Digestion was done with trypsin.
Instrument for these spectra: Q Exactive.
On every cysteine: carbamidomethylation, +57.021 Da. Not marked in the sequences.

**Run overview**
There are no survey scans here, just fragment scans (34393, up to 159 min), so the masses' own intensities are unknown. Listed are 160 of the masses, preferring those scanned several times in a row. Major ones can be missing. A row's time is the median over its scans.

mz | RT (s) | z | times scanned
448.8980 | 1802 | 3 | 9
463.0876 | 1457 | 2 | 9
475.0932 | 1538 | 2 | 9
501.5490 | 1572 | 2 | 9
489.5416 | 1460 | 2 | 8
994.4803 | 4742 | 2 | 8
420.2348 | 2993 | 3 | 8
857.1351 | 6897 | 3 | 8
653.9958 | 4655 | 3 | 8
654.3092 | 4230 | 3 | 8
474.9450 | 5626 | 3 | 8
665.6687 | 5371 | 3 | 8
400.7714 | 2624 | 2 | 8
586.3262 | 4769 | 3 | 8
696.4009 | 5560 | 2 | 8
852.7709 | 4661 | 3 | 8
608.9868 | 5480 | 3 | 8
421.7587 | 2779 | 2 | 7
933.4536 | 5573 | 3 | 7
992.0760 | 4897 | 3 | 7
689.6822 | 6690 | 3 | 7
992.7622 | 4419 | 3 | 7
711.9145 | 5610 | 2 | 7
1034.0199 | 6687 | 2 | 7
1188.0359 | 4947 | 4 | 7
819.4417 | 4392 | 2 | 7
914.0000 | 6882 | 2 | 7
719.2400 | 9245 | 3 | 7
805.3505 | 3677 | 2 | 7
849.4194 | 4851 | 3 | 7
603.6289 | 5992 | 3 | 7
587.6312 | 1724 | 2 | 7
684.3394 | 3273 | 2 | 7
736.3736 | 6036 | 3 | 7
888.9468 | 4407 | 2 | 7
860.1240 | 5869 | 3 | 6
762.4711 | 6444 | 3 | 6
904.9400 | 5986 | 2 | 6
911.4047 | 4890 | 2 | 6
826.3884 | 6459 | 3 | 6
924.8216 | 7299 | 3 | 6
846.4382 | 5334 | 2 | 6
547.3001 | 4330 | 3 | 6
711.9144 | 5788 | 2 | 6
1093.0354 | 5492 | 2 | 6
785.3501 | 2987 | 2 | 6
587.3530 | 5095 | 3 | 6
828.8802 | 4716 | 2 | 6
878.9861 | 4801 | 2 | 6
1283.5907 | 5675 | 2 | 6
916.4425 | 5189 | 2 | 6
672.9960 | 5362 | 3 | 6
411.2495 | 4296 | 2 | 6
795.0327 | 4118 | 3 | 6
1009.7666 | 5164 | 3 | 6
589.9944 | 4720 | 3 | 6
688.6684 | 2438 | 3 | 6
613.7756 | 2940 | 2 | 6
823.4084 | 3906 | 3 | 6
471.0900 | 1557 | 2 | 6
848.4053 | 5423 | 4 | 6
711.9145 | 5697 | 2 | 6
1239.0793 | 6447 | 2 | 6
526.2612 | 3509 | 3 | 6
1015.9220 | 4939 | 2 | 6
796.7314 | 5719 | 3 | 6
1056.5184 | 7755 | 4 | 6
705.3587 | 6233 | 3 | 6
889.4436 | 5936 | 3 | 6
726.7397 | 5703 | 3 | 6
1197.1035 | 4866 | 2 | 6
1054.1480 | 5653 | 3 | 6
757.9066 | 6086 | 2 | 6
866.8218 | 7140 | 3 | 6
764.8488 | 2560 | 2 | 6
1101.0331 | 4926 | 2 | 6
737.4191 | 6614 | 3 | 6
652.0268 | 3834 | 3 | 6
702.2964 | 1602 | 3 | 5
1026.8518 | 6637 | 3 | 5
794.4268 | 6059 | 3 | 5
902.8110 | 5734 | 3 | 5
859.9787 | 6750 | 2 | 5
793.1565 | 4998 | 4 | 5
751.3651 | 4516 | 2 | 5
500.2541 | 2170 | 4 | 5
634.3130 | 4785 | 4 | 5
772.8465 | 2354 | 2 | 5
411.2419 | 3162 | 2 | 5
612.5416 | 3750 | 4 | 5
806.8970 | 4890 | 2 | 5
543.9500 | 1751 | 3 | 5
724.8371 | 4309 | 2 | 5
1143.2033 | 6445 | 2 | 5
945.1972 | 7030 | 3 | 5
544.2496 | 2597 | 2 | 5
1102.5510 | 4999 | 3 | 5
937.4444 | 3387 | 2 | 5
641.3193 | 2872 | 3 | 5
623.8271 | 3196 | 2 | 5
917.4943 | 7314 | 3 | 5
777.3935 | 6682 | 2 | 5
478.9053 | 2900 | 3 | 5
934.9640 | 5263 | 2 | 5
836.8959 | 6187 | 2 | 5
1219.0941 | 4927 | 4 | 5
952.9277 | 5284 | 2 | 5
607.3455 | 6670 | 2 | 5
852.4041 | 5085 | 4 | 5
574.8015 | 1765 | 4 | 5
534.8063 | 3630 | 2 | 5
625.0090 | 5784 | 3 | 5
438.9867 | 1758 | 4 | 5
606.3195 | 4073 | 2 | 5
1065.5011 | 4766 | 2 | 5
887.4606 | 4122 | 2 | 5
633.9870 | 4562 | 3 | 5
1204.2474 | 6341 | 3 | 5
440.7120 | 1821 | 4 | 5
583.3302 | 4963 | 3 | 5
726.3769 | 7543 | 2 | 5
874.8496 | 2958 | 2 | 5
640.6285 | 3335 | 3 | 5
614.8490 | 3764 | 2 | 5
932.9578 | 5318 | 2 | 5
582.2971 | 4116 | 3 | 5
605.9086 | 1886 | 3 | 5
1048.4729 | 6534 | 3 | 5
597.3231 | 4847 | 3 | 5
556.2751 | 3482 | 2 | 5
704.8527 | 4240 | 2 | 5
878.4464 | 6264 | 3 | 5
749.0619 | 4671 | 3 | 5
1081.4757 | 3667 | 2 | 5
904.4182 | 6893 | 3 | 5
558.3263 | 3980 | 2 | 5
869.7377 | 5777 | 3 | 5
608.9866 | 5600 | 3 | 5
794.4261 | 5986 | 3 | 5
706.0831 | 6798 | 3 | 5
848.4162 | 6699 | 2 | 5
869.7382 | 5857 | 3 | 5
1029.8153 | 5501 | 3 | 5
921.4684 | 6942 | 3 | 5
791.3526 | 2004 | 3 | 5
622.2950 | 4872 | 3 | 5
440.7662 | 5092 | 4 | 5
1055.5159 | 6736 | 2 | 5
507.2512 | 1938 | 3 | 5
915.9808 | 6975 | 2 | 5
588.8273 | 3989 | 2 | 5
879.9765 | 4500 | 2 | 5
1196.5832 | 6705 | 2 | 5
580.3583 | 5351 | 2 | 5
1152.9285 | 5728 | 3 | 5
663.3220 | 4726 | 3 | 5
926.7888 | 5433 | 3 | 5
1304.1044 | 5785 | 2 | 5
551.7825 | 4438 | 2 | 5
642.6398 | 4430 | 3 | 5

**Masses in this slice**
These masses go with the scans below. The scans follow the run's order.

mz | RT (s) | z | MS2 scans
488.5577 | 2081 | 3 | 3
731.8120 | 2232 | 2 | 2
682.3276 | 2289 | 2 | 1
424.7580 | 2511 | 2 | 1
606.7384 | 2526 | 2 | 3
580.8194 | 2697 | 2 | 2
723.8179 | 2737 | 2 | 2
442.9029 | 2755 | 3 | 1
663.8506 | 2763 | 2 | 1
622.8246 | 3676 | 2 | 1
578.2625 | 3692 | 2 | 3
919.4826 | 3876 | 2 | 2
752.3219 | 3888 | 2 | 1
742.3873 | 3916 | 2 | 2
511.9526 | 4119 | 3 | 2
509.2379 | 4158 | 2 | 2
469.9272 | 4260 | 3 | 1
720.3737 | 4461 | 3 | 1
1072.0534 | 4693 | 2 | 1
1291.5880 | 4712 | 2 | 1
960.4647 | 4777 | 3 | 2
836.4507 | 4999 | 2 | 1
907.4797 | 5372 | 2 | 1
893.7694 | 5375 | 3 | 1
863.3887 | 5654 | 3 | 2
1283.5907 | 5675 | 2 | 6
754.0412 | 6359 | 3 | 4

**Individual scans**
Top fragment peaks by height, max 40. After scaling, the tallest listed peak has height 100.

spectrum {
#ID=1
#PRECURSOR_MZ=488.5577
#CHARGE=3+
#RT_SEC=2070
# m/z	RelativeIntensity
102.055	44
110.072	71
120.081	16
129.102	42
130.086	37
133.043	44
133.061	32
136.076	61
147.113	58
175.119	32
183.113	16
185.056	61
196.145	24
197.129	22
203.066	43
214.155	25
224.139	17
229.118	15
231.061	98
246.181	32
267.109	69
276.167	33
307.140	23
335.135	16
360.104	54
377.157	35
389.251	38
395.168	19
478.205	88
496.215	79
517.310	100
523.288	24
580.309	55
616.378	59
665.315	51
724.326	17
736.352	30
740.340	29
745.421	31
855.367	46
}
Best hit: HEQTIDCGGGYVK
ID confidence: 0.99
What each peak is: 102.06 (imm(E)), 110.07 (imm(H)), 129.10 (y(1)-H2O+), 130.09 (y(1)-NH3+), 133.04 (imm(C(cam))), 136.08 (imm(Y)), 147.11 (y(1)+), 229.12 (int. ID), 246.18 (y(2)+), 267.11 (b(2)+), 335.14 (int. GGGY), 377.16 (b(3)-H2O+), 395.17 (b(3)+), 478.21 (b(4)-H2O+), 496.22 (b(4)+), 523.29 (y(5)+), 580.31 (y(6)+), 724.33 (b(6)+), 740.34 (y(7)+), 855.37 (y(8)+)

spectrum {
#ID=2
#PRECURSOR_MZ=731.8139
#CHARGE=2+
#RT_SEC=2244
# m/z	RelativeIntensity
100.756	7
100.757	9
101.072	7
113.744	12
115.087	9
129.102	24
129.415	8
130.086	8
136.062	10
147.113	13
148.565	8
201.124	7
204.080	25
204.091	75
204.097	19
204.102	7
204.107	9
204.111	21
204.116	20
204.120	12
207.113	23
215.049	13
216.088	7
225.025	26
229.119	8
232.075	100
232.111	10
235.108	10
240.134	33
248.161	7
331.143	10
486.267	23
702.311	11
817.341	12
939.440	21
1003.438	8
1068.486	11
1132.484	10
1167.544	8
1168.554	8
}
Best hit: ACVESVDSGYM(+15.99)TK
ID confidence: 0.99
What each peak is: 129.10 (y(1)-H2O+), 130.09 (y(1)-NH3+), 147.11 (y(1)+), 204.08 (a(2)+), 232.08 (b(2)+), 248.16 (y(2)+), 331.14 (b(3)+), 702.31 (y(6)+), 817.34 (y(7)+), 939.44 (y(9)-CH4SO+), 1003.44 (y(9)+), 1068.49 (y(10)-CH4SO+), 1132.48 (y(10)+)

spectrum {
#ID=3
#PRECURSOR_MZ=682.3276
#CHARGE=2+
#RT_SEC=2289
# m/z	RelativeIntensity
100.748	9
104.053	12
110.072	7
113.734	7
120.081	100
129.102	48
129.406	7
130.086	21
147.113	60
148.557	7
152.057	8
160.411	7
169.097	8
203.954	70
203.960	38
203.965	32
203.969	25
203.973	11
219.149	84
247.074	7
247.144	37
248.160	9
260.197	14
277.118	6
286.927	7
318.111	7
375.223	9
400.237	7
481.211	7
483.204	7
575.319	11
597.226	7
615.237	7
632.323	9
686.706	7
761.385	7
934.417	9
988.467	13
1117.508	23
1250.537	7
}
Best hit: VFENNQEQDLK
ID confidence: 0.99
What each peak is: 120.08 (imm(F)), 129.10 (y(1)-H2O+), 130.09 (y(1)-NH3+), 147.11 (y(1)+), 219.15 (a(2)+), 247.14 (b(2)+), 260.20 (y(2)+), 277.12 (int. FE), 375.22 (y(3)+), 632.32 (y(5)+), 988.47 (y(8)+), 1117.51 (y(9)+)

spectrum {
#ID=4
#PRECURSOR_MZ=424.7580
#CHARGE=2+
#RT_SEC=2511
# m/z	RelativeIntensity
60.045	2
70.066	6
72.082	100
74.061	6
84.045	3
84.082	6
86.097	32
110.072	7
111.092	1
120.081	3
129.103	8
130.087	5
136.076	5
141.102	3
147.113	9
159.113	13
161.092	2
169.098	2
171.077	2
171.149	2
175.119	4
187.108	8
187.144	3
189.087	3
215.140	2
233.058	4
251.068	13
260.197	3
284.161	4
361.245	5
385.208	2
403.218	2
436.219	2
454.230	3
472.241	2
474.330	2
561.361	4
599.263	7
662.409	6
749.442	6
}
Best hit: VSTSLTIK
ID confidence: 0.99
What each peak is: 60.05 (imm(S)), 72.08 (imm(V)), 74.06 (imm(T)), 84.08 (imm(K-NH3)), 86.10 (imm(L/I)), 129.10 (y(1)-H2O+), 130.09 (y(1)-NH3+), 147.11 (y(1)+), 159.11 (a(2)+), 161.09 (int. ST-CO), 169.10 (b(2)-H2O+), 171.08 (int. ST-H2O), 187.11 (b(2)+), 187.14 (int. LT-CO), 189.09 (int. ST), 215.14 (int. LT), 260.20 (y(2)+), 361.25 (y(3)+), 403.22 (int. TSLT), 474.33 (y(4)+), 561.36 (y(5)+), 662.41 (y(6)+), 749.44 (y(7)+)

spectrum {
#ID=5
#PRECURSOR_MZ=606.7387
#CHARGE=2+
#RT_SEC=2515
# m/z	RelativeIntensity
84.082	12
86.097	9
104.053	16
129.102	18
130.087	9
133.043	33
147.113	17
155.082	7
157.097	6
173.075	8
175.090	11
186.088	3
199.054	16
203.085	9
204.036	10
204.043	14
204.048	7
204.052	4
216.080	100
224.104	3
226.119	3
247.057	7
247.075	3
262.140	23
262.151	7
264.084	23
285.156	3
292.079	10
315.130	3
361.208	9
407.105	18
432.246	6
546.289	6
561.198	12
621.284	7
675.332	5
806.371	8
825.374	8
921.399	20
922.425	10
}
Best hit: CMDMENAVDK
ID confidence: 0.99
What each peak is: 84.08 (imm(K-NH3)), 104.05 (imm(M)), 129.10 (y(1)-H2O+), 130.09 (y(1)-NH3+), 133.04 (a(1)+), 147.11 (y(1)+), 186.09 (int. NA), 247.08 (int. MD), 262.14 (y(2)+), 264.08 (a(2)+), 285.16 (int. NAV), 292.08 (b(2)+), 315.13 (int. ENA), 361.21 (y(3)+), 407.11 (b(3)+), 432.25 (y(4)+), 546.29 (y(5)+), 675.33 (y(6)+), 806.37 (y(7)+), 921.40 (y(8)+)

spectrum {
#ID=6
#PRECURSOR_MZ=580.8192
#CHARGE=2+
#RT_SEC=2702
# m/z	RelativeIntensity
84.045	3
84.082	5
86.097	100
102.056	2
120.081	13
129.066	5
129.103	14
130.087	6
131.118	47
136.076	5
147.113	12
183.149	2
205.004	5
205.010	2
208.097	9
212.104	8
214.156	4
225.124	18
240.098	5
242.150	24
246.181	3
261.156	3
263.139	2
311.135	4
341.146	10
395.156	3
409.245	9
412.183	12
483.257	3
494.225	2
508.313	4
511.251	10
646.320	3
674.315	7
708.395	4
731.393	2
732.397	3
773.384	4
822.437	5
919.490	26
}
Best hit: LQPNEAVYVK
ID confidence: 0.99
What each peak is: 84.05 (imm(E-H2O)), 84.08 (imm(K-NH3)), 86.10 (imm(L/I)), 102.06 (imm(E)), 129.10 (y(1)-H2O+), 130.09 (y(1)-NH3+), 136.08 (imm(Y)), 147.11 (y(1)+), 212.10 (int. PN), 214.16 (a(2)+), 225.12 (b(2)-NH3+), 242.15 (b(2)+), 246.18 (y(2)+), 263.14 (int. VY), 341.15 (int. PNE), 409.25 (y(3)+), 412.18 (int. PNEA), 508.31 (y(4)+), 511.25 (int. PNEAV), 674.32 (int. PNEAVY), 708.40 (y(6)+), 822.44 (y(7)+), 919.49 (y(8)+)

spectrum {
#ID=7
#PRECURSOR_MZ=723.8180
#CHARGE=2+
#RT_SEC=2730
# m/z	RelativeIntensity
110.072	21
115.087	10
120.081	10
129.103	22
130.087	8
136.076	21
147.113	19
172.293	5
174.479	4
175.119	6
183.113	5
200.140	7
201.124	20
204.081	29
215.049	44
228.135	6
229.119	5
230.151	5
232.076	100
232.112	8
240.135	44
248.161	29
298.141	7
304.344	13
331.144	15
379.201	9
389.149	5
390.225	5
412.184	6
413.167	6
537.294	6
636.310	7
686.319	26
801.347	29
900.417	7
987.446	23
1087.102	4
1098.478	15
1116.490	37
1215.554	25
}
Against scan 2, the neutral mass is about 15.99 Da lighter. The peaks in common include that scan's b(2)+, b(3)+, y(1)+ and y(2)+. Shifted by that mass: scan 2's y(6)+ to 686.32, y(7)+ to 801.35, y(9)+ to 987.45, y(10)+ to 1116.49.
Best hit: ACVESVDSGYMTK
ID confidence: 0.99
What each peak is: 129.10 (y(1)-H2O+), 130.09 (y(1)-NH3+), 136.08 (imm(Y)), 147.11 (y(1)+), 201.12 (int. VE-CO), 204.08 (a(2)+), 229.12 (int. VE), 230.15 (y(2)-H2O+), 232.08 (b(2)+), 248.16 (y(2)+), 331.14 (b(3)+), 379.20 (y(3)+), 389.15 (int. CVE), 686.32 (y(6)+), 801.35 (y(7)+), 900.42 (y(8)+), 987.45 (y(9)+), 1098.48 (y(10)-H2O+), 1116.49 (y(10)+), 1215.55 (y(11)+)

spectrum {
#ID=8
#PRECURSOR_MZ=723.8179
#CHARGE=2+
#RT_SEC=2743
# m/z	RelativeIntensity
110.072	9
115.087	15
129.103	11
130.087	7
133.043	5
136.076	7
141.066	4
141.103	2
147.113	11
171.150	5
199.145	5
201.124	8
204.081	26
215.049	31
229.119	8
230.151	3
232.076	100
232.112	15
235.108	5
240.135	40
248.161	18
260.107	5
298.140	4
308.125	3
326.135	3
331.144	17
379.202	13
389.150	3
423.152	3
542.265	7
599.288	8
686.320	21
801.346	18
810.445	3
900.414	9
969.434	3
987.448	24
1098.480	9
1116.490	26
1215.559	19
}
Same precursor as scan 7 and at about the same time. Recurring here: that scan's y(2)+, y(3)+, y(6)+, y(7)+, y(8)+, y(9)+, y(10)+ and y(11)+.
Best hit: ACVESVDSGYMTK
ID confidence: 0.99
What each peak is: 129.10 (y(1)-H2O+), 130.09 (y(1)-NH3+), 133.04 (imm(C(cam))), 136.08 (imm(Y)), 147.11 (y(1)+), 201.12 (int. VE-CO), 204.08 (a(2)+), 229.12 (int. VE), 230.15 (y(2)-H2O+), 232.08 (b(2)+), 232.11 (int. CV-CO), 248.16 (y(2)+), 260.11 (int. CV), 308.13 (int. SGY), 331.14 (b(3)+), 379.20 (y(3)+), 389.15 (int. CVE), 423.15 (int. DSGY), 542.27 (y(4)+), 599.29 (y(5)+), 686.32 (y(6)+), 801.35 (y(7)+), 900.41 (y(8)+), 969.43 (y(9)-H2O+), 987.45 (y(9)+), 1098.48 (y(10)-H2O+), 1116.49 (y(10)+), 1215.56 (y(11)+)

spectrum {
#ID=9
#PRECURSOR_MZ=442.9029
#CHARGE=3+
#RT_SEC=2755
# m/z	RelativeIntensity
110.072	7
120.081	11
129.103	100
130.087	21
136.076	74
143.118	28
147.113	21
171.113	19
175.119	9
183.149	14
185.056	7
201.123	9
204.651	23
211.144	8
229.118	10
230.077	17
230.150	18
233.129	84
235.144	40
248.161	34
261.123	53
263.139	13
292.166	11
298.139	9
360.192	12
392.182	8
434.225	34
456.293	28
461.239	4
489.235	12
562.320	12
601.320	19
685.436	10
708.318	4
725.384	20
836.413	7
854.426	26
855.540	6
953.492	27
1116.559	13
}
Best hit: LPYVEYKGETK
ID confidence: 0.99
What each peak is: 129.10 (y(1)-H2O+), 130.09 (y(1)-NH3+), 136.08 (imm(Y)), 147.11 (y(1)+), 183.15 (a(2)+), 211.14 (b(2)+), 230.15 (y(2)-H2O+), 248.16 (y(2)+), 360.19 (int. PYV), 392.18 (int. YVE), 434.23 (y(4)+), 489.24 (int. PYVE), 562.32 (y(5)+), 725.38 (y(6)+), 836.41 (y(7)-H2O+), 854.43 (y(7)+), 953.49 (y(8)+), 1116.56 (y(9)+)

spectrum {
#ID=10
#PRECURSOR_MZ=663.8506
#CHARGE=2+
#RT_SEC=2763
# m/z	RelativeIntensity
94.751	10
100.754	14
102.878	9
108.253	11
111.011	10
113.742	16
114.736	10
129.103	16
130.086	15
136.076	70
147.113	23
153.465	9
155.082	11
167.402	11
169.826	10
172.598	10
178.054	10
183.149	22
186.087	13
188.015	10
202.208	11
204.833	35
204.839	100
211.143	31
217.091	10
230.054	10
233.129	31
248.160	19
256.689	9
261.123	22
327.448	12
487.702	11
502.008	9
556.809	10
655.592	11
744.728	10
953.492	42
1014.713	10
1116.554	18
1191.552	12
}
The same neutral mass as scan 9, in a different charge state and at about the same time. Shared peaks include that scan's b(2)+, y(1)+, y(2)+, y(8)+ and y(9)+.
Best hit: LPYVEYKGETK
ID confidence: 0.90
What each peak is: 129.10 (y(1)-H2O+), 130.09 (y(1)-NH3+), 136.08 (imm(Y)), 147.11 (y(1)+), 183.15 (a(2)+), 211.14 (b(2)+), 248.16 (y(2)+), 953.49 (y(8)+), 1116.55 (y(9)+)

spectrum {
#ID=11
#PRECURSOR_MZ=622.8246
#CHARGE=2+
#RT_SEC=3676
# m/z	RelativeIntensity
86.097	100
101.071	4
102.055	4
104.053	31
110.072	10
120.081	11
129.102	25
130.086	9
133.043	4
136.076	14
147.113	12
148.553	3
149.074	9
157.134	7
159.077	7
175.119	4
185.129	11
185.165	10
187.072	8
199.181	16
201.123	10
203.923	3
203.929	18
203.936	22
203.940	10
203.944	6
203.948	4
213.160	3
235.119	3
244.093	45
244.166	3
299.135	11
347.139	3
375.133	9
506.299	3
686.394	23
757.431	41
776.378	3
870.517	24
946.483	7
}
Best hit: DAGMIAGLNVQR
ID confidence: 0.99
What each peak is: 86.10 (imm(L/I)), 101.07 (imm(Q)), 104.05 (imm(M)), 157.13 (int. IA-CO), 159.08 (a(2)+), 175.12 (y(1)+), 185.13 (int. IA), 187.07 (b(2)+), 244.09 (b(3)+), 347.14 (a(4)+), 375.13 (b(4)+), 686.39 (y(6)+), 757.43 (y(7)+), 870.52 (y(8)+)

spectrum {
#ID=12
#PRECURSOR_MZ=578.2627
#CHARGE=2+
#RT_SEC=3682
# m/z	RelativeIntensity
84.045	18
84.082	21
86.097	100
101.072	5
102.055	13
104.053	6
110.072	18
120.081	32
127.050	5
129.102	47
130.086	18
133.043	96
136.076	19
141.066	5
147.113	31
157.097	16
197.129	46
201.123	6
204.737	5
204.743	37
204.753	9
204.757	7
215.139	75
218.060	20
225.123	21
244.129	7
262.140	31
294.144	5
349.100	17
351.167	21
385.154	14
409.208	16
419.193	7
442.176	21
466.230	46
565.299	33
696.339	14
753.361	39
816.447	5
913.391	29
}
Best hit: ELCGMVGFDK
ID confidence: 0.99
What each peak is: 84.05 (imm(E-H2O)), 84.08 (imm(K-NH3)), 86.10 (imm(L/I)), 102.06 (a(1)+), 104.05 (imm(M)), 120.08 (imm(F)), 129.10 (y(1)-H2O+), 130.09 (y(1)-NH3+), 133.04 (imm(C(cam))), 147.11 (y(1)+), 157.10 (int. VG), 215.14 (a(2)+), 218.06 (int. CG), 225.12 (b(2)-H2O+), 244.13 (y(2)-H2O+), 262.14 (y(2)+), 349.10 (int. CGM), 385.15 (b(3)-H2O+), 409.21 (y(3)+), 419.19 (int. VGFD), 442.18 (b(4)-H2O+), 466.23 (y(4)+), 565.30 (y(5)+), 696.34 (y(6)+), 753.36 (y(7)+), 913.39 (y(8)+)

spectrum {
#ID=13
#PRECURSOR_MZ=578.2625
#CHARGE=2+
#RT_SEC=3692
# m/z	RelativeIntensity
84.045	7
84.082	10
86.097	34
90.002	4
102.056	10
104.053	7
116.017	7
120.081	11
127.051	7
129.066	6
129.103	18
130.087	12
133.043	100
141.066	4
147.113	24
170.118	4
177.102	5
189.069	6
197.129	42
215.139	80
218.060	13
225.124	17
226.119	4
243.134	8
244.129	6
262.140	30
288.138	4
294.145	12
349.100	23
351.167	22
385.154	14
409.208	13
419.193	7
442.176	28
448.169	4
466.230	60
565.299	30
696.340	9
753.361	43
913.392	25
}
The same precursor as scan 12 and at about the same time. Recurring here: that scan's y(1)+, y(2)+, y(3)+, y(4)+, y(5)+, y(6)+, y(7)+ and y(8)+.
Best hit: ELCGMVGFDK
ID confidence: 0.99
What each peak is: 84.05 (imm(E-H2O)), 84.08 (imm(K-NH3)), 86.10 (imm(L/I)), 102.06 (a(1)+), 104.05 (imm(M)), 120.08 (imm(F)), 129.10 (y(1)-H2O+), 130.09 (y(1)-NH3+), 133.04 (imm(C(cam))), 147.11 (y(1)+), 189.07 (int. GM), 215.14 (a(2)+), 218.06 (int. CG), 225.12 (b(2)-H2O+), 243.13 (b(2)+), 244.13 (y(2)-H2O+), 262.14 (y(2)+), 288.14 (int. GMV), 349.10 (int. CGM), 385.15 (b(3)-H2O+), 409.21 (y(3)+), 419.19 (int. VGFD), 442.18 (b(4)-H2O+), 448.17 (int. CGMV), 466.23 (y(4)+), 565.30 (y(5)+), 696.34 (y(6)+), 753.36 (y(7)+), 913.39 (y(8)+)

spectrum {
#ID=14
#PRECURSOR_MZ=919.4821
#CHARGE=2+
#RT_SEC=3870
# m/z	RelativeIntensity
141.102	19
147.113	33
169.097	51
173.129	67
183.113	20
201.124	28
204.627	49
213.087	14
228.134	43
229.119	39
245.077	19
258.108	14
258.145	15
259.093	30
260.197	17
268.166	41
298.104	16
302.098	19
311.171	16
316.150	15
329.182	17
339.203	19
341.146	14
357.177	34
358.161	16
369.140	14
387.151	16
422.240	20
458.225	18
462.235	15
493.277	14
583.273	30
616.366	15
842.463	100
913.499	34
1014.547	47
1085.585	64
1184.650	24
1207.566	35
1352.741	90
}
Best hit: GAVEEPAVATAPEIQDIK
ID confidence: 0.99
What each peak is: 141.10 (int. PA-CO), 147.11 (y(1)+), 169.10 (int. PA), 201.12 (int. VE-CO), 228.13 (b(3)+), 229.12 (int. VE), 259.09 (int. EE), 260.20 (y(2)+), 268.17 (int. PAV), 329.18 (a(4)+), 339.20 (int. PAVA), 357.18 (b(4)+), 358.16 (int. VEE), 583.27 (b(6)+), 616.37 (y(5)+), 842.46 (y(7)+), 913.50 (y(8)+), 1014.55 (y(9)+), 1085.59 (y(10)+), 1184.65 (y(11)+), 1352.74 (y(13)+)

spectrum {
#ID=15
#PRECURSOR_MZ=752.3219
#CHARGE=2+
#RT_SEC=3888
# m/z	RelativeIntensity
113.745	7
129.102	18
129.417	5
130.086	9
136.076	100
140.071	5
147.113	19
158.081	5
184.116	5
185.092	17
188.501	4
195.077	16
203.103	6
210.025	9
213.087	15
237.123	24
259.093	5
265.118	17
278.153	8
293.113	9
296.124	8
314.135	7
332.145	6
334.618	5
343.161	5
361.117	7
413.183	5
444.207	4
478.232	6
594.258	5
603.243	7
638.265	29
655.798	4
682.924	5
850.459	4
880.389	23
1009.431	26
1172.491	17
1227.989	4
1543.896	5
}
Best hit: ETTYEEICAEMK
ID confidence: 0.99
What each peak is: 129.10 (y(1)-H2O+), 130.09 (y(1)-NH3+), 136.08 (imm(Y)), 147.11 (y(1)+), 203.10 (a(2)+), 213.09 (b(2)-H2O+), 237.12 (int. TY-CO), 259.09 (int. EE), 265.12 (int. TY), 278.15 (y(2)+), 293.11 (int. YE), 314.14 (b(3)-H2O+), 332.15 (b(3)+), 361.12 (int. CAE), 478.23 (y(4)+), 638.27 (y(5)+), 880.39 (y(7)+), 1009.43 (y(8)+), 1172.49 (y(9)+)

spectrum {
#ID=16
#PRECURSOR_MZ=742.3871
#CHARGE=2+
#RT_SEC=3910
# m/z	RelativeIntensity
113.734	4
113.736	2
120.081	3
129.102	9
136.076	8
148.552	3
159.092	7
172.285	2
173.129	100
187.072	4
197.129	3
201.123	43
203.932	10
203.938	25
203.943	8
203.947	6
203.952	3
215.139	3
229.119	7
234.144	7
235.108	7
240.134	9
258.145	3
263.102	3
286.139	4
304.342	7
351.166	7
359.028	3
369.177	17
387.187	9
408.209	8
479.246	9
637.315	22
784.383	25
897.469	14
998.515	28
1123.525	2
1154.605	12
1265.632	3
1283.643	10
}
Best hit: TVEGVTLFGTASSSK
ID confidence: 0.99
What each peak is: 120.08 (imm(F)), 129.10 (y(1)-H2O+), 173.13 (a(2)+), 187.07 (int. EG), 197.13 (int. TL-H2O), 201.12 (b(2)+), 215.14 (int. TL), 229.12 (int. VE), 234.14 (y(2)+), 240.13 (int. GVT-H2O), 258.15 (int. GVT), 286.14 (int. VEG), 369.18 (b(4)-H2O+), 387.19 (b(4)+), 408.21 (y(4)+), 479.25 (y(5)+), 637.32 (y(7)+), 784.38 (y(8)+), 897.47 (y(9)+), 998.52 (y(10)+), 1154.61 (y(12)+), 1265.63 (y(13)-H2O+), 1283.64 (y(13)+)

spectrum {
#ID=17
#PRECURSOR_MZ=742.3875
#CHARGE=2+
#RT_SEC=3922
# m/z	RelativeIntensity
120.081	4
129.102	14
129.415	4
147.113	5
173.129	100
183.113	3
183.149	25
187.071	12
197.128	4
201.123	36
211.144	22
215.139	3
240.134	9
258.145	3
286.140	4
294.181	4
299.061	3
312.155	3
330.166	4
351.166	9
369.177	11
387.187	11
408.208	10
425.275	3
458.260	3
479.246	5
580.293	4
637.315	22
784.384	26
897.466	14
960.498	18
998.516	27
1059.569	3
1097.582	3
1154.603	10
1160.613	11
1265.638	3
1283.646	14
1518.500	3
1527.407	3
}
The same precursor as scan 16 and at about the same time. Shared peaks include that scan's y(4)+, y(5)+, y(7)+, y(8)+, y(9)+, y(10)+, y(12)+ and y(13)+.
Best hit: TVEGVTLFGTASSSK
ID confidence: 0.99
What each peak is: 120.08 (imm(F)), 129.10 (y(1)-H2O+), 147.11 (y(1)+), 173.13 (a(2)+), 183.11 (b(2)-H2O+), 187.07 (int. EG), 197.13 (int. TL-H2O), 201.12 (b(2)+), 215.14 (int. TL), 240.13 (int. GVT-H2O), 258.15 (int. GVT), 286.14 (int. VEG), 312.16 (b(3)-H2O+), 330.17 (b(3)+), 369.18 (b(4)-H2O+), 387.19 (b(4)+), 408.21 (y(4)+), 479.25 (y(5)+), 580.29 (y(6)+), 637.32 (y(7)+), 784.38 (y(8)+), 897.47 (y(9)+), 998.52 (y(10)+), 1097.58 (y(11)+), 1154.60 (y(12)+), 1265.64 (y(13)-H2O+), 1283.65 (y(13)+)
Further peaks fit a co-eluting peptide: LPITVGVEAAGTVEK [z=2] - 211.14 (b(2)+), 425.28 (b(4)+), 960.50 (y(10)+), 1059.57 (y(11)+), 1160.61 (y(12)+)

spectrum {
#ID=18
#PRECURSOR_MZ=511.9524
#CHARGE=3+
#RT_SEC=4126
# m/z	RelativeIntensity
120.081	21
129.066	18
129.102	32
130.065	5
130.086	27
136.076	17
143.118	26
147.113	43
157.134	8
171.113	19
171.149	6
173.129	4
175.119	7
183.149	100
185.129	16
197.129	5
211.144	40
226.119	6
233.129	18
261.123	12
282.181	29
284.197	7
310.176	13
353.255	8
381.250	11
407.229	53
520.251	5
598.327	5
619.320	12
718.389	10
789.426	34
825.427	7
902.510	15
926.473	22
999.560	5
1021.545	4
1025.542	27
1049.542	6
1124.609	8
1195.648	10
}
Best hit: GAPLAVVTFRDPYK
ID confidence: 0.99
What each peak is: 120.08 (imm(F)), 129.07 (b(2)+), 129.10 (y(1)-H2O+), 130.09 (y(1)-NH3+), 136.08 (imm(Y)), 147.11 (y(1)+), 226.12 (b(3)+), 282.18 (int. APL), 284.20 (int. LAV), 310.18 (y(2)+), 381.25 (int. PLAV), 407.23 (y(3)+), 520.25 (int. TFRD), 598.33 (y(10)++), 825.43 (y(6)+), 926.47 (y(7)+), 1025.54 (y(8)+), 1124.61 (y(9)+), 1195.65 (y(10)+)

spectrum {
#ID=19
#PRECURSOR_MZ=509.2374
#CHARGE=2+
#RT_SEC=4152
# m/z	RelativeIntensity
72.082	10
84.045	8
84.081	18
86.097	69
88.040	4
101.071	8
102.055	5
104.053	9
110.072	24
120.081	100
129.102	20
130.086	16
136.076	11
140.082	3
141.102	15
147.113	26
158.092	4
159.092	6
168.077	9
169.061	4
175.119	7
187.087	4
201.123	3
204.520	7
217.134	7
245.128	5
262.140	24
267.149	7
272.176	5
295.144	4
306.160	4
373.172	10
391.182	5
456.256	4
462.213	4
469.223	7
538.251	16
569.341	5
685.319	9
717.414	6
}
Best hit: QGFFFEDK
ID confidence: 0.99
What each peak is: 84.05 (imm(E-H2O)), 84.08 (imm(K-NH3)), 88.04 (imm(D)), 101.07 (a(1)+), 102.06 (imm(E)), 120.08 (imm(F)), 129.10 (y(1)-H2O+), 130.09 (y(1)-NH3+), 147.11 (y(1)+), 158.09 (a(2)+), 168.08 (b(2)-H2O+), 169.06 (b(2)-NH3+), 262.14 (y(2)+), 267.15 (int. FF-CO), 295.14 (int. FF), 373.17 (y(3)-H2O+), 391.18 (y(3)+), 462.21 (b(4)-H2O+), 538.25 (y(4)+), 685.32 (y(5)+)

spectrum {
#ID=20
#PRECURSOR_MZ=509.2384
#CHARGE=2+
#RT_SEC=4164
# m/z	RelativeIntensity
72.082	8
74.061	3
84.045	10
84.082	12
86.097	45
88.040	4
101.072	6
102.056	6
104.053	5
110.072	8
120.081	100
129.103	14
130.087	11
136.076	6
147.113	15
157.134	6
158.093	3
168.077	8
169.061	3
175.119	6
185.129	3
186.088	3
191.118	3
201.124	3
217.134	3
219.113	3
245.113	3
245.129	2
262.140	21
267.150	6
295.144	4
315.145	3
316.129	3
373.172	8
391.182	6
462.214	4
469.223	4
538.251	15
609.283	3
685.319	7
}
The same precursor as scan 19 and at about the same time. Recurring here: scan 19's y(1)+, y(2)+, y(3)+, y(4)+ and y(5)+.
Best hit: QGFFFEDK
ID confidence: 0.99
What each peak is: 84.05 (imm(E-H2O)), 84.08 (imm(K-NH3)), 88.04 (imm(D)), 101.07 (a(1)+), 102.06 (imm(E)), 120.08 (imm(F)), 129.10 (y(1)-H2O+), 130.09 (y(1)-NH3+), 147.11 (y(1)+), 158.09 (a(2)+), 168.08 (b(2)-H2O+), 169.06 (b(2)-NH3+), 186.09 (b(2)+), 245.11 (y(2)-NH3+), 262.14 (y(2)+), 267.15 (int. FF-CO), 295.14 (int. FF), 315.15 (b(3)-H2O+), 316.13 (b(3)-NH3+), 373.17 (y(3)-H2O+), 391.18 (y(3)+), 462.21 (b(4)-H2O+), 538.25 (y(4)+), 609.28 (b(5)-H2O+), 685.32 (y(5)+)

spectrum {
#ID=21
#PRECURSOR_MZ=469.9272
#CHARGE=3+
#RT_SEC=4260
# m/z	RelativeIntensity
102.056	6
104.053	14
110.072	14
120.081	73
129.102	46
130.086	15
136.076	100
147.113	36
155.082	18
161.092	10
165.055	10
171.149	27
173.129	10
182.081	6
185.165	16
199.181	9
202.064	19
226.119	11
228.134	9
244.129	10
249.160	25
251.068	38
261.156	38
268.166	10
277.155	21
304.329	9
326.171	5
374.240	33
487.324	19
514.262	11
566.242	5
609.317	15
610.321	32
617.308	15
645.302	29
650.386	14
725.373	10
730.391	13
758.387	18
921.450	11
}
Best hit: LDREMLYLLNK
ID confidence: 0.99
What each peak is: 102.06 (imm(E)), 104.05 (imm(M)), 129.10 (y(1)-H2O+), 130.09 (y(1)-NH3+), 136.08 (imm(Y)), 147.11 (y(1)+), 228.13 (int. LN), 244.13 (y(2)-NH3+), 249.16 (int. LY-CO), 261.16 (y(2)+), 277.16 (int. LY), 374.24 (y(3)+), 487.32 (y(4)+), 514.26 (b(4)+), 617.31 (a(5)+), 645.30 (b(5)+), 650.39 (y(5)+), 730.39 (a(6)+), 758.39 (b(6)+), 921.45 (b(7)+)

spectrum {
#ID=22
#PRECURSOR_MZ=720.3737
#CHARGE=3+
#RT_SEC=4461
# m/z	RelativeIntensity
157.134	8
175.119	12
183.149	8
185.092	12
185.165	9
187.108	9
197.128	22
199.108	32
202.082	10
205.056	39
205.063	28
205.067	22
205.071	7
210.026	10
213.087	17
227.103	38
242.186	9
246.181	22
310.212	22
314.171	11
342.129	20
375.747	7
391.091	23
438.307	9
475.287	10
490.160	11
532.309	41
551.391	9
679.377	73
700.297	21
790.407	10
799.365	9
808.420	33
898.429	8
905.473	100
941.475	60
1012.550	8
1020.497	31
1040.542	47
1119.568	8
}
Best hit: KLPVICDDVVDPEFGTGAVK
ID confidence: 0.99
What each peak is: 185.09 (int. DP-CO), 197.13 (int. PV), 199.11 (int. PE-CO), 213.09 (int. DP), 227.10 (int. PE), 242.19 (b(2)+), 246.18 (y(2)+), 310.21 (int. LPV), 314.17 (int. DVV), 342.13 (int. DPE), 391.09 (int. CDD), 438.31 (b(4)+), 475.29 (y(5)+), 490.16 (int. CDDV), 532.31 (y(6)+), 551.39 (b(5)+), 679.38 (y(7)+), 700.30 (int. PVICDD), 790.41 (y(8)-H2O+), 808.42 (y(8)+), 905.47 (y(9)+), 941.48 (b(8)+), 1012.55 (a(9)+), 1020.50 (y(10)+), 1040.54 (b(9)+), 1119.57 (y(11)+)

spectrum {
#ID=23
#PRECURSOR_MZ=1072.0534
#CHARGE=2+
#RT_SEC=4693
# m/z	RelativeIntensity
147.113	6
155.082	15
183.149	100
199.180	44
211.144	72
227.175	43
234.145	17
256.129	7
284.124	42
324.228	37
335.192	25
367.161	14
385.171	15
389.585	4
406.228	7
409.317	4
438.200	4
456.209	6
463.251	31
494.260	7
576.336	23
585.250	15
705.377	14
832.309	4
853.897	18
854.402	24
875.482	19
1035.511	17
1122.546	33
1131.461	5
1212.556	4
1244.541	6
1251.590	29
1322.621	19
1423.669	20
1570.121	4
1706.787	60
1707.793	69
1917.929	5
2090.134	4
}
Best hit: LIPLPGETAESCGLELGATSK
ID confidence: 0.99
What each peak is: 147.11 (y(1)+), 155.08 (int. PG), 183.15 (int. IP-CO), 199.18 (a(2)+), 211.14 (int. IP), 227.18 (b(2)+), 234.15 (y(2)+), 284.12 (int. PGE), 324.23 (b(3)+), 335.19 (y(3)+), 385.17 (int. PGET), 406.23 (y(4)+), 456.21 (int. PGETA), 463.25 (y(5)+), 494.26 (int. PLPGE), 576.34 (y(6)+), 585.25 (int. PGETAE), 705.38 (y(7)+), 853.90 (y(17)++), 854.40 (y(17)++ M+1), 875.48 (y(9)+), 1035.51 (y(10)+), 1122.55 (y(11)+), 1251.59 (y(12)+), 1322.62 (y(13)+), 1423.67 (y(14)+), 1706.79 (y(17)+), 1707.79 (y(17)+ M+1)

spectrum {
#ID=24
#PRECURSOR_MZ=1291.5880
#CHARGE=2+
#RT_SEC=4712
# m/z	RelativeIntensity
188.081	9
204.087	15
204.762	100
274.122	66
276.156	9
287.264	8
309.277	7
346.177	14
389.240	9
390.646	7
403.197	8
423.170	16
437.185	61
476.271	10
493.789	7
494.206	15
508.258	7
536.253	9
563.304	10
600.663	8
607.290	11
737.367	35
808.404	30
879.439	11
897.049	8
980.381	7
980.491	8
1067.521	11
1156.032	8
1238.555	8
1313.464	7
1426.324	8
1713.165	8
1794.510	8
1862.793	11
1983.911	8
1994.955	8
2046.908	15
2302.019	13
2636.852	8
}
Best hit: LCYVALDFEQEM(+15.99)STAASSSSLEK
ID confidence: 0.99
What each peak is: 274.12 (b(2)+), 276.16 (y(2)+), 389.24 (y(3)+), 423.17 (int. CYV), 437.19 (b(3)+), 476.27 (y(4)+), 494.21 (int. CYVA), 508.26 (a(4)+), 536.25 (b(4)+), 563.30 (y(5)+), 607.29 (b(5)+), 737.37 (y(7)+), 808.40 (y(8)+), 879.44 (y(9)+), 980.49 (y(10)+), 1067.52 (y(11)+), 1862.79 (y(17)+), 2046.91 (y(19)+)

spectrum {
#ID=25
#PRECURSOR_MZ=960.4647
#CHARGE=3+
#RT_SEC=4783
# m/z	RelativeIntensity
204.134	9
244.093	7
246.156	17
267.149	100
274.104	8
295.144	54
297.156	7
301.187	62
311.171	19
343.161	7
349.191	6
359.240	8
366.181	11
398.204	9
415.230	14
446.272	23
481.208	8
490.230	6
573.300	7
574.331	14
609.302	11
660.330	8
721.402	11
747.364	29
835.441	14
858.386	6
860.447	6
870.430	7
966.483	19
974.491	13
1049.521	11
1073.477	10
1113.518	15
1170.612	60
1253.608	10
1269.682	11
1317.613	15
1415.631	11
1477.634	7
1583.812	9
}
Best hit: FFADGVSQGSYHWQVPVNISSSANPGK
ID confidence: 0.99
What each peak is: 204.13 (y(2)+), 244.09 (int. ADG), 267.15 (a(2)+), 295.14 (b(2)+), 301.19 (y(3)+), 311.17 (int. PVN), 343.16 (int. ADGV), 366.18 (b(3)+), 398.20 (y(4)-NH3+), 415.23 (y(4)+), 481.21 (b(4)+), 573.30 (y(6)+), 660.33 (y(7)+), 747.36 (y(8)+), 860.45 (y(9)+), 974.49 (y(10)+), 1170.61 (y(12)+), 1269.68 (y(13)+), 1583.81 (y(15)+)

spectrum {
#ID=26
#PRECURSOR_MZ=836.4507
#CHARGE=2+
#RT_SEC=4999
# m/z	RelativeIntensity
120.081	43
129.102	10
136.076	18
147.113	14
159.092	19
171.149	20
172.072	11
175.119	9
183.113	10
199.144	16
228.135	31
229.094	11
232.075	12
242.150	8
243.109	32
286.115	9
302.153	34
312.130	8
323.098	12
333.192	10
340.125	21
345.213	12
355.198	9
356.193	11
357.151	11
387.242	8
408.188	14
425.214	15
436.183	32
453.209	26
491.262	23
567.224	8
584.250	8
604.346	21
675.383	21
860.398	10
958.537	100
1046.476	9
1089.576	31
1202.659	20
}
Best hit: LNNGALMPSVALGTWK
ID confidence: 0.99
What each peak is: 129.10 (y(1)-H2O+), 147.11 (y(1)+), 159.09 (imm(W)), 172.07 (int. NG), 228.14 (b(2)+), 229.09 (int. NN), 242.15 (int. GAL), 243.11 (int. NGA), 286.12 (int. NNG), 333.19 (y(2)+), 355.20 (int. PSVA), 356.19 (int. NGAL), 357.15 (int. NNGA), 453.21 (b(5)-NH3+), 491.26 (y(4)+), 604.35 (y(5)+), 675.38 (y(6)+), 958.54 (y(9)+), 1089.58 (y(10)+), 1202.66 (y(11)+)

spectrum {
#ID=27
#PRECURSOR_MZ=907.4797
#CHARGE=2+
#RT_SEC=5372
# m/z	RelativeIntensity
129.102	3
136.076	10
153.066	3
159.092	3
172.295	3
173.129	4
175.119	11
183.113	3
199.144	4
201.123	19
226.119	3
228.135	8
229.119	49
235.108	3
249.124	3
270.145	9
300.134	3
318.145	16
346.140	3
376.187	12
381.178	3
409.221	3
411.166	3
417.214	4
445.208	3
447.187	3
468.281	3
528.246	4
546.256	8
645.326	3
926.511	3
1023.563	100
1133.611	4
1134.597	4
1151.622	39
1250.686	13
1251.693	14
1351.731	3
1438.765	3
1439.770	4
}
Best hit: VEFSTVQPSGLLFYAR
ID confidence: 0.99
What each peak is: 136.08 (imm(Y)), 175.12 (y(1)+), 201.12 (a(2)+), 226.12 (int. QP), 228.14 (int. VQ), 229.12 (b(2)+), 235.11 (int. FS), 376.19 (b(3)+), 409.22 (y(3)+), 445.21 (b(4)-H2O+), 468.28 (int. PSGLL), 546.26 (b(5)-H2O+), 645.33 (b(6)-H2O+), 926.51 (y(8)+), 1023.56 (y(9)+), 1133.61 (y(10)-H2O+), 1134.60 (y(10)-NH3+), 1151.62 (y(10)+), 1250.69 (y(11)+), 1251.69 (y(11)+ M+1), 1351.73 (y(12)+), 1438.77 (y(13)+), 1439.77 (y(13)+ M+1)

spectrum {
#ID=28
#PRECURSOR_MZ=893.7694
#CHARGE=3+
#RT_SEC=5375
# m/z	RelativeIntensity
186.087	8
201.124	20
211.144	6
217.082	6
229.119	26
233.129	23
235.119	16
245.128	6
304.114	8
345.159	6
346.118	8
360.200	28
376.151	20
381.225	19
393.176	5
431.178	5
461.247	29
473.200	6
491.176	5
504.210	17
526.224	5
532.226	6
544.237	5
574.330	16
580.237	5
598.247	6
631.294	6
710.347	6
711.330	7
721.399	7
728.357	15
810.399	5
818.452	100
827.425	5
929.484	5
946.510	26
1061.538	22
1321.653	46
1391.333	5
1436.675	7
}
Best hit: TDANAAALVTSDIDPYDQPFLTGQR
ID confidence: 0.99
What each peak is: 186.09 (int. AN), 201.12 (int. VT), 217.08 (b(2)+), 229.12 (int. DI), 245.13 (int. PF), 304.11 (int. TSD), 360.20 (y(3)+), 376.15 (int. DPY), 431.18 (int. SDID), 461.25 (y(4)+), 473.20 (b(5)+), 491.18 (int. DPYD), 504.21 (int. PYDQ), 526.22 (b(6)-H2O+), 544.24 (b(6)+), 574.33 (y(5)+), 598.25 (b(7)-NH3+), 710.35 (b(8)-H2O+), 711.33 (b(8)-NH3+), 721.40 (y(6)+), 728.36 (b(8)+), 810.40 (b(9)-NH3+), 818.45 (y(7)+), 827.43 (b(9)+), 929.48 (y(8)-NH3+), 946.51 (y(8)+), 1061.54 (y(9)+), 1321.65 (y(11)+), 1436.68 (y(12)+)

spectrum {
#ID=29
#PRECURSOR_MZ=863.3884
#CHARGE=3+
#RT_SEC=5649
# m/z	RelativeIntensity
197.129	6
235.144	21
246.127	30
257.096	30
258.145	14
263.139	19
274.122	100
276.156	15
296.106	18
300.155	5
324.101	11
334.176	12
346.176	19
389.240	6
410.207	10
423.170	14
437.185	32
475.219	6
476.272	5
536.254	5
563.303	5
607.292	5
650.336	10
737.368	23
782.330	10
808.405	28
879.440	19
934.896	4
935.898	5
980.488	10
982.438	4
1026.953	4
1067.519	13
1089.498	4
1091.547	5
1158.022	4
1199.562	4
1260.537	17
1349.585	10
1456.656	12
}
Compared with scan 24, this peptide measures about 5.98 Da heavier. Shared peaks include that scan's y(3)+, y(4)+, y(5)+, y(7)+, y(8)+, y(9)+, y(10)+ and y(11)+.
Best hit: LCYVALDFEQEMSTAASSSSLEK plus a sodium ion in place of a proton (+21.982 Da), site not determined
ID confidence: 0.90
What each peak is: 235.14 (int. YV-CO), 246.13 (a(2)+), 258.15 (y(2)-H2O+), 263.14 (int. YV), 274.12 (b(2)+), 276.16 (y(2)+), 296.11 (int. CY-CO), 300.16 (int. ALD), 324.10 (int. CY), 334.18 (int. YVA), 389.24 (y(3)+), 423.17 (int. CYV), 437.19 (b(3)+), 476.27 (y(4)+), 536.25 (b(4)+), 563.30 (y(5)+), 607.29 (b(5)+), 650.34 (y(6)+), 737.37 (y(7)+), 808.41 (y(8)+), 879.44 (y(9)+), 934.90 (y(17)++), 980.49 (y(10)+), 982.44 (y(18)-H2O++), 1026.95 (y(19)++), 1067.52 (y(11)+), 1158.02 (y(21)++), 1349.59 (y(13)+)

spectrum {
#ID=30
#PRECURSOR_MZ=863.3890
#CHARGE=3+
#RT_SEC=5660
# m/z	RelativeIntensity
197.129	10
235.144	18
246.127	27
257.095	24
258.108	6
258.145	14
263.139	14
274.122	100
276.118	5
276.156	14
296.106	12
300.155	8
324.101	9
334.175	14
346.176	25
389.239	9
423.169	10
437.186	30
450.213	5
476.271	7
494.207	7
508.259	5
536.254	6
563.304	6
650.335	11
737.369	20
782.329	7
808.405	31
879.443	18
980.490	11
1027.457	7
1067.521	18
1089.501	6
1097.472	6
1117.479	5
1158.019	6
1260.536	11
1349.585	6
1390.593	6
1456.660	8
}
Same precursor as scan 29 and at about the same time. The peaks in common include scan 29's y(6)+, y(7)+, y(8)+, y(9)+, y(10)+, y(11)+, y(13)+ and y(21)++.
Best hit: LCYVALDFEQEMSTAASSSSLEK plus a sodium ion in place of a proton (+21.982 Da), site not determined
ID confidence: 0.90
What each peak is: 235.14 (int. YV-CO), 246.13 (a(2)+), 258.11 (int. EQ), 258.15 (y(2)-H2O+), 263.14 (int. YV), 274.12 (b(2)+), 276.16 (y(2)+), 296.11 (int. CY-CO), 300.16 (int. ALD), 324.10 (int. CY), 334.18 (int. YVA), 389.24 (y(3)+), 423.17 (int. CYV), 437.19 (b(3)+), 476.27 (y(4)+), 494.21 (int. CYVA), 508.26 (a(4)+), 536.25 (b(4)+), 563.30 (y(5)+), 650.34 (y(6)+), 737.37 (y(7)+), 808.41 (y(8)+), 879.44 (y(9)+), 980.49 (y(10)+), 1067.52 (y(11)+), 1158.02 (y(21)++), 1349.59 (y(13)+), 1390.59 (b(11)+)

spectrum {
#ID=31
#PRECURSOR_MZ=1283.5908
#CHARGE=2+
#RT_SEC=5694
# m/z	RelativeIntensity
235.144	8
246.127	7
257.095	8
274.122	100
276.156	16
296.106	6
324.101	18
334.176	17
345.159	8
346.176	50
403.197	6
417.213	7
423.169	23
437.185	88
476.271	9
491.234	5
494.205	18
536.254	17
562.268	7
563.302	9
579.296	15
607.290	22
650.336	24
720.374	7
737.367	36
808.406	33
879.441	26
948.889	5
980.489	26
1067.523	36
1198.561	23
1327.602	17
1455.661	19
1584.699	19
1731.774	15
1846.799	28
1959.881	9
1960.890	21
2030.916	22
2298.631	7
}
Compared with scan 24, the neutral mass is about 15.99 Da lighter. The peaks in common include that scan's y(2)+, y(4)+, y(5)+, y(7)+, y(8)+, y(9)+, y(10)+ and y(11)+. Shifted by that mass: that scan's y(17)+ to 1846.80, y(19)+ to 2030.92.
Best hit: LCYVALDFEQEMSTAASSSSLEK
ID confidence: 0.99
What each peak is: 246.13 (a(2)+), 274.12 (b(2)+), 276.16 (y(2)+), 296.11 (int. CY-CO), 324.10 (int. CY), 334.18 (int. YVA), 423.17 (int. CYV), 437.19 (b(3)+), 476.27 (y(4)+), 494.21 (int. CYVA), 536.25 (b(4)+), 563.30 (y(5)+), 579.30 (a(5)+), 607.29 (b(5)+), 650.34 (y(6)+), 720.37 (b(6)+), 737.37 (y(7)+), 808.41 (y(8)+), 879.44 (y(9)+), 980.49 (y(10)+), 1067.52 (y(11)+), 1198.56 (y(12)+), 1327.60 (y(13)+), 1455.66 (y(14)+), 1584.70 (y(15)+), 1731.77 (y(16)+), 1846.80 (y(17)+), 1959.88 (y(18)+), 2030.92 (y(19)+)

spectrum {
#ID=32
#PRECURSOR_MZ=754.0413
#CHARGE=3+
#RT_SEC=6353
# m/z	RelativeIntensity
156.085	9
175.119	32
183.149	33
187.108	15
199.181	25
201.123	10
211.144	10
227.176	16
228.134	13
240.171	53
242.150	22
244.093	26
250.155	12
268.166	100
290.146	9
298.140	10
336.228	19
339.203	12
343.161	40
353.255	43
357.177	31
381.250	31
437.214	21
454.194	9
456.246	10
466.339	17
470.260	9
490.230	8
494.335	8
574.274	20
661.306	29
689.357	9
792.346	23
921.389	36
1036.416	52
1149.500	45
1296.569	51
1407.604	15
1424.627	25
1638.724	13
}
Best hit: GPILLQDVQFLDEMSHFDR
ID confidence: 0.99
What each peak is: 175.12 (y(1)+), 183.15 (int. PI-CO), 199.18 (int. IL-CO), 211.14 (int. PI), 227.18 (int. IL), 228.13 (int. VQ), 240.17 (a(3)+), 242.15 (int. LQ), 244.09 (int. QD), 250.16 (b(3)-H2O+), 268.17 (b(3)+), 290.15 (y(2)+), 343.16 (int. QDV), 353.26 (a(4)+), 357.18 (int. LQD), 381.25 (b(4)+), 437.21 (y(3)+), 456.25 (int. LQDV), 466.34 (a(5)+), 470.26 (int. LLQD), 490.23 (int. DVQF), 494.34 (b(5)+), 574.27 (y(4)+), 661.31 (y(5)+), 792.35 (y(6)+), 921.39 (y(7)+), 1036.42 (y(8)+), 1149.50 (y(9)+), 1296.57 (y(10)+), 1407.60 (y(11)-NH3+), 1424.63 (y(11)+), 1638.72 (y(13)+)

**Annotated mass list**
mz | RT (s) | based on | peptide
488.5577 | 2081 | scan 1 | HEQTIDCGGGYVK
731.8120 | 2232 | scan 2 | ACVESVDSGYM(+15.99)TK
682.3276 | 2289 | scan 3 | VFENNQEQDLK
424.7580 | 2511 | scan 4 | VSTSLTIK
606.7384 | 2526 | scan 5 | CMDMENAVDK
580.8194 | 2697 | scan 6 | LQPNEAVYVK
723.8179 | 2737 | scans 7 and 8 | ACVESVDSGYMTK
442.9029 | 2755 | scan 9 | LPYVEYKGETK
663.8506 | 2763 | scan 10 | LPYVEYKGETK
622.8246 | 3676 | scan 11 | DAGMIAGLNVQR
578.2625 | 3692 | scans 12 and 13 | ELCGMVGFDK
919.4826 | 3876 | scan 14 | GAVEEPAVATAPEIQDIK
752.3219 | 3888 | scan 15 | ETTYEEICAEMK
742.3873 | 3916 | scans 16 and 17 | TVEGVTLFGTASSSK
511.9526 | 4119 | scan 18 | GAPLAVVTFRDPYK
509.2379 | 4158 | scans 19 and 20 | QGFFFEDK
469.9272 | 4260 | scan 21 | LDREMLYLLNK
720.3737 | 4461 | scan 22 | KLPVICDDVVDPEFGTGAVK
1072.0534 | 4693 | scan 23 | LIPLPGETAESCGLELGATSK
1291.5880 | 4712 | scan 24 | LCYVALDFEQEM(+15.99)STAASSSSLEK
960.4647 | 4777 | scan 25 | FFADGVSQGSYHWQVPVNISSSANPGK
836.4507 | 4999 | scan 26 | LNNGALMPSVALGTWK
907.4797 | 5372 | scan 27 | VEFSTVQPSGLLFYAR
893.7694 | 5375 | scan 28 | TDANAAALVTSDIDPYDQPFLTGQR
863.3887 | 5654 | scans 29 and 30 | LCYVALDFEQEMSTAASSSSLEK with a sodium ion in place of a proton (+21.982 Da); the site is not settled
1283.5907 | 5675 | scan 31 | LCYVALDFEQEMSTAASSSSLEK
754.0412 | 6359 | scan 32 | GPILLQDVQFLDEMSHFDR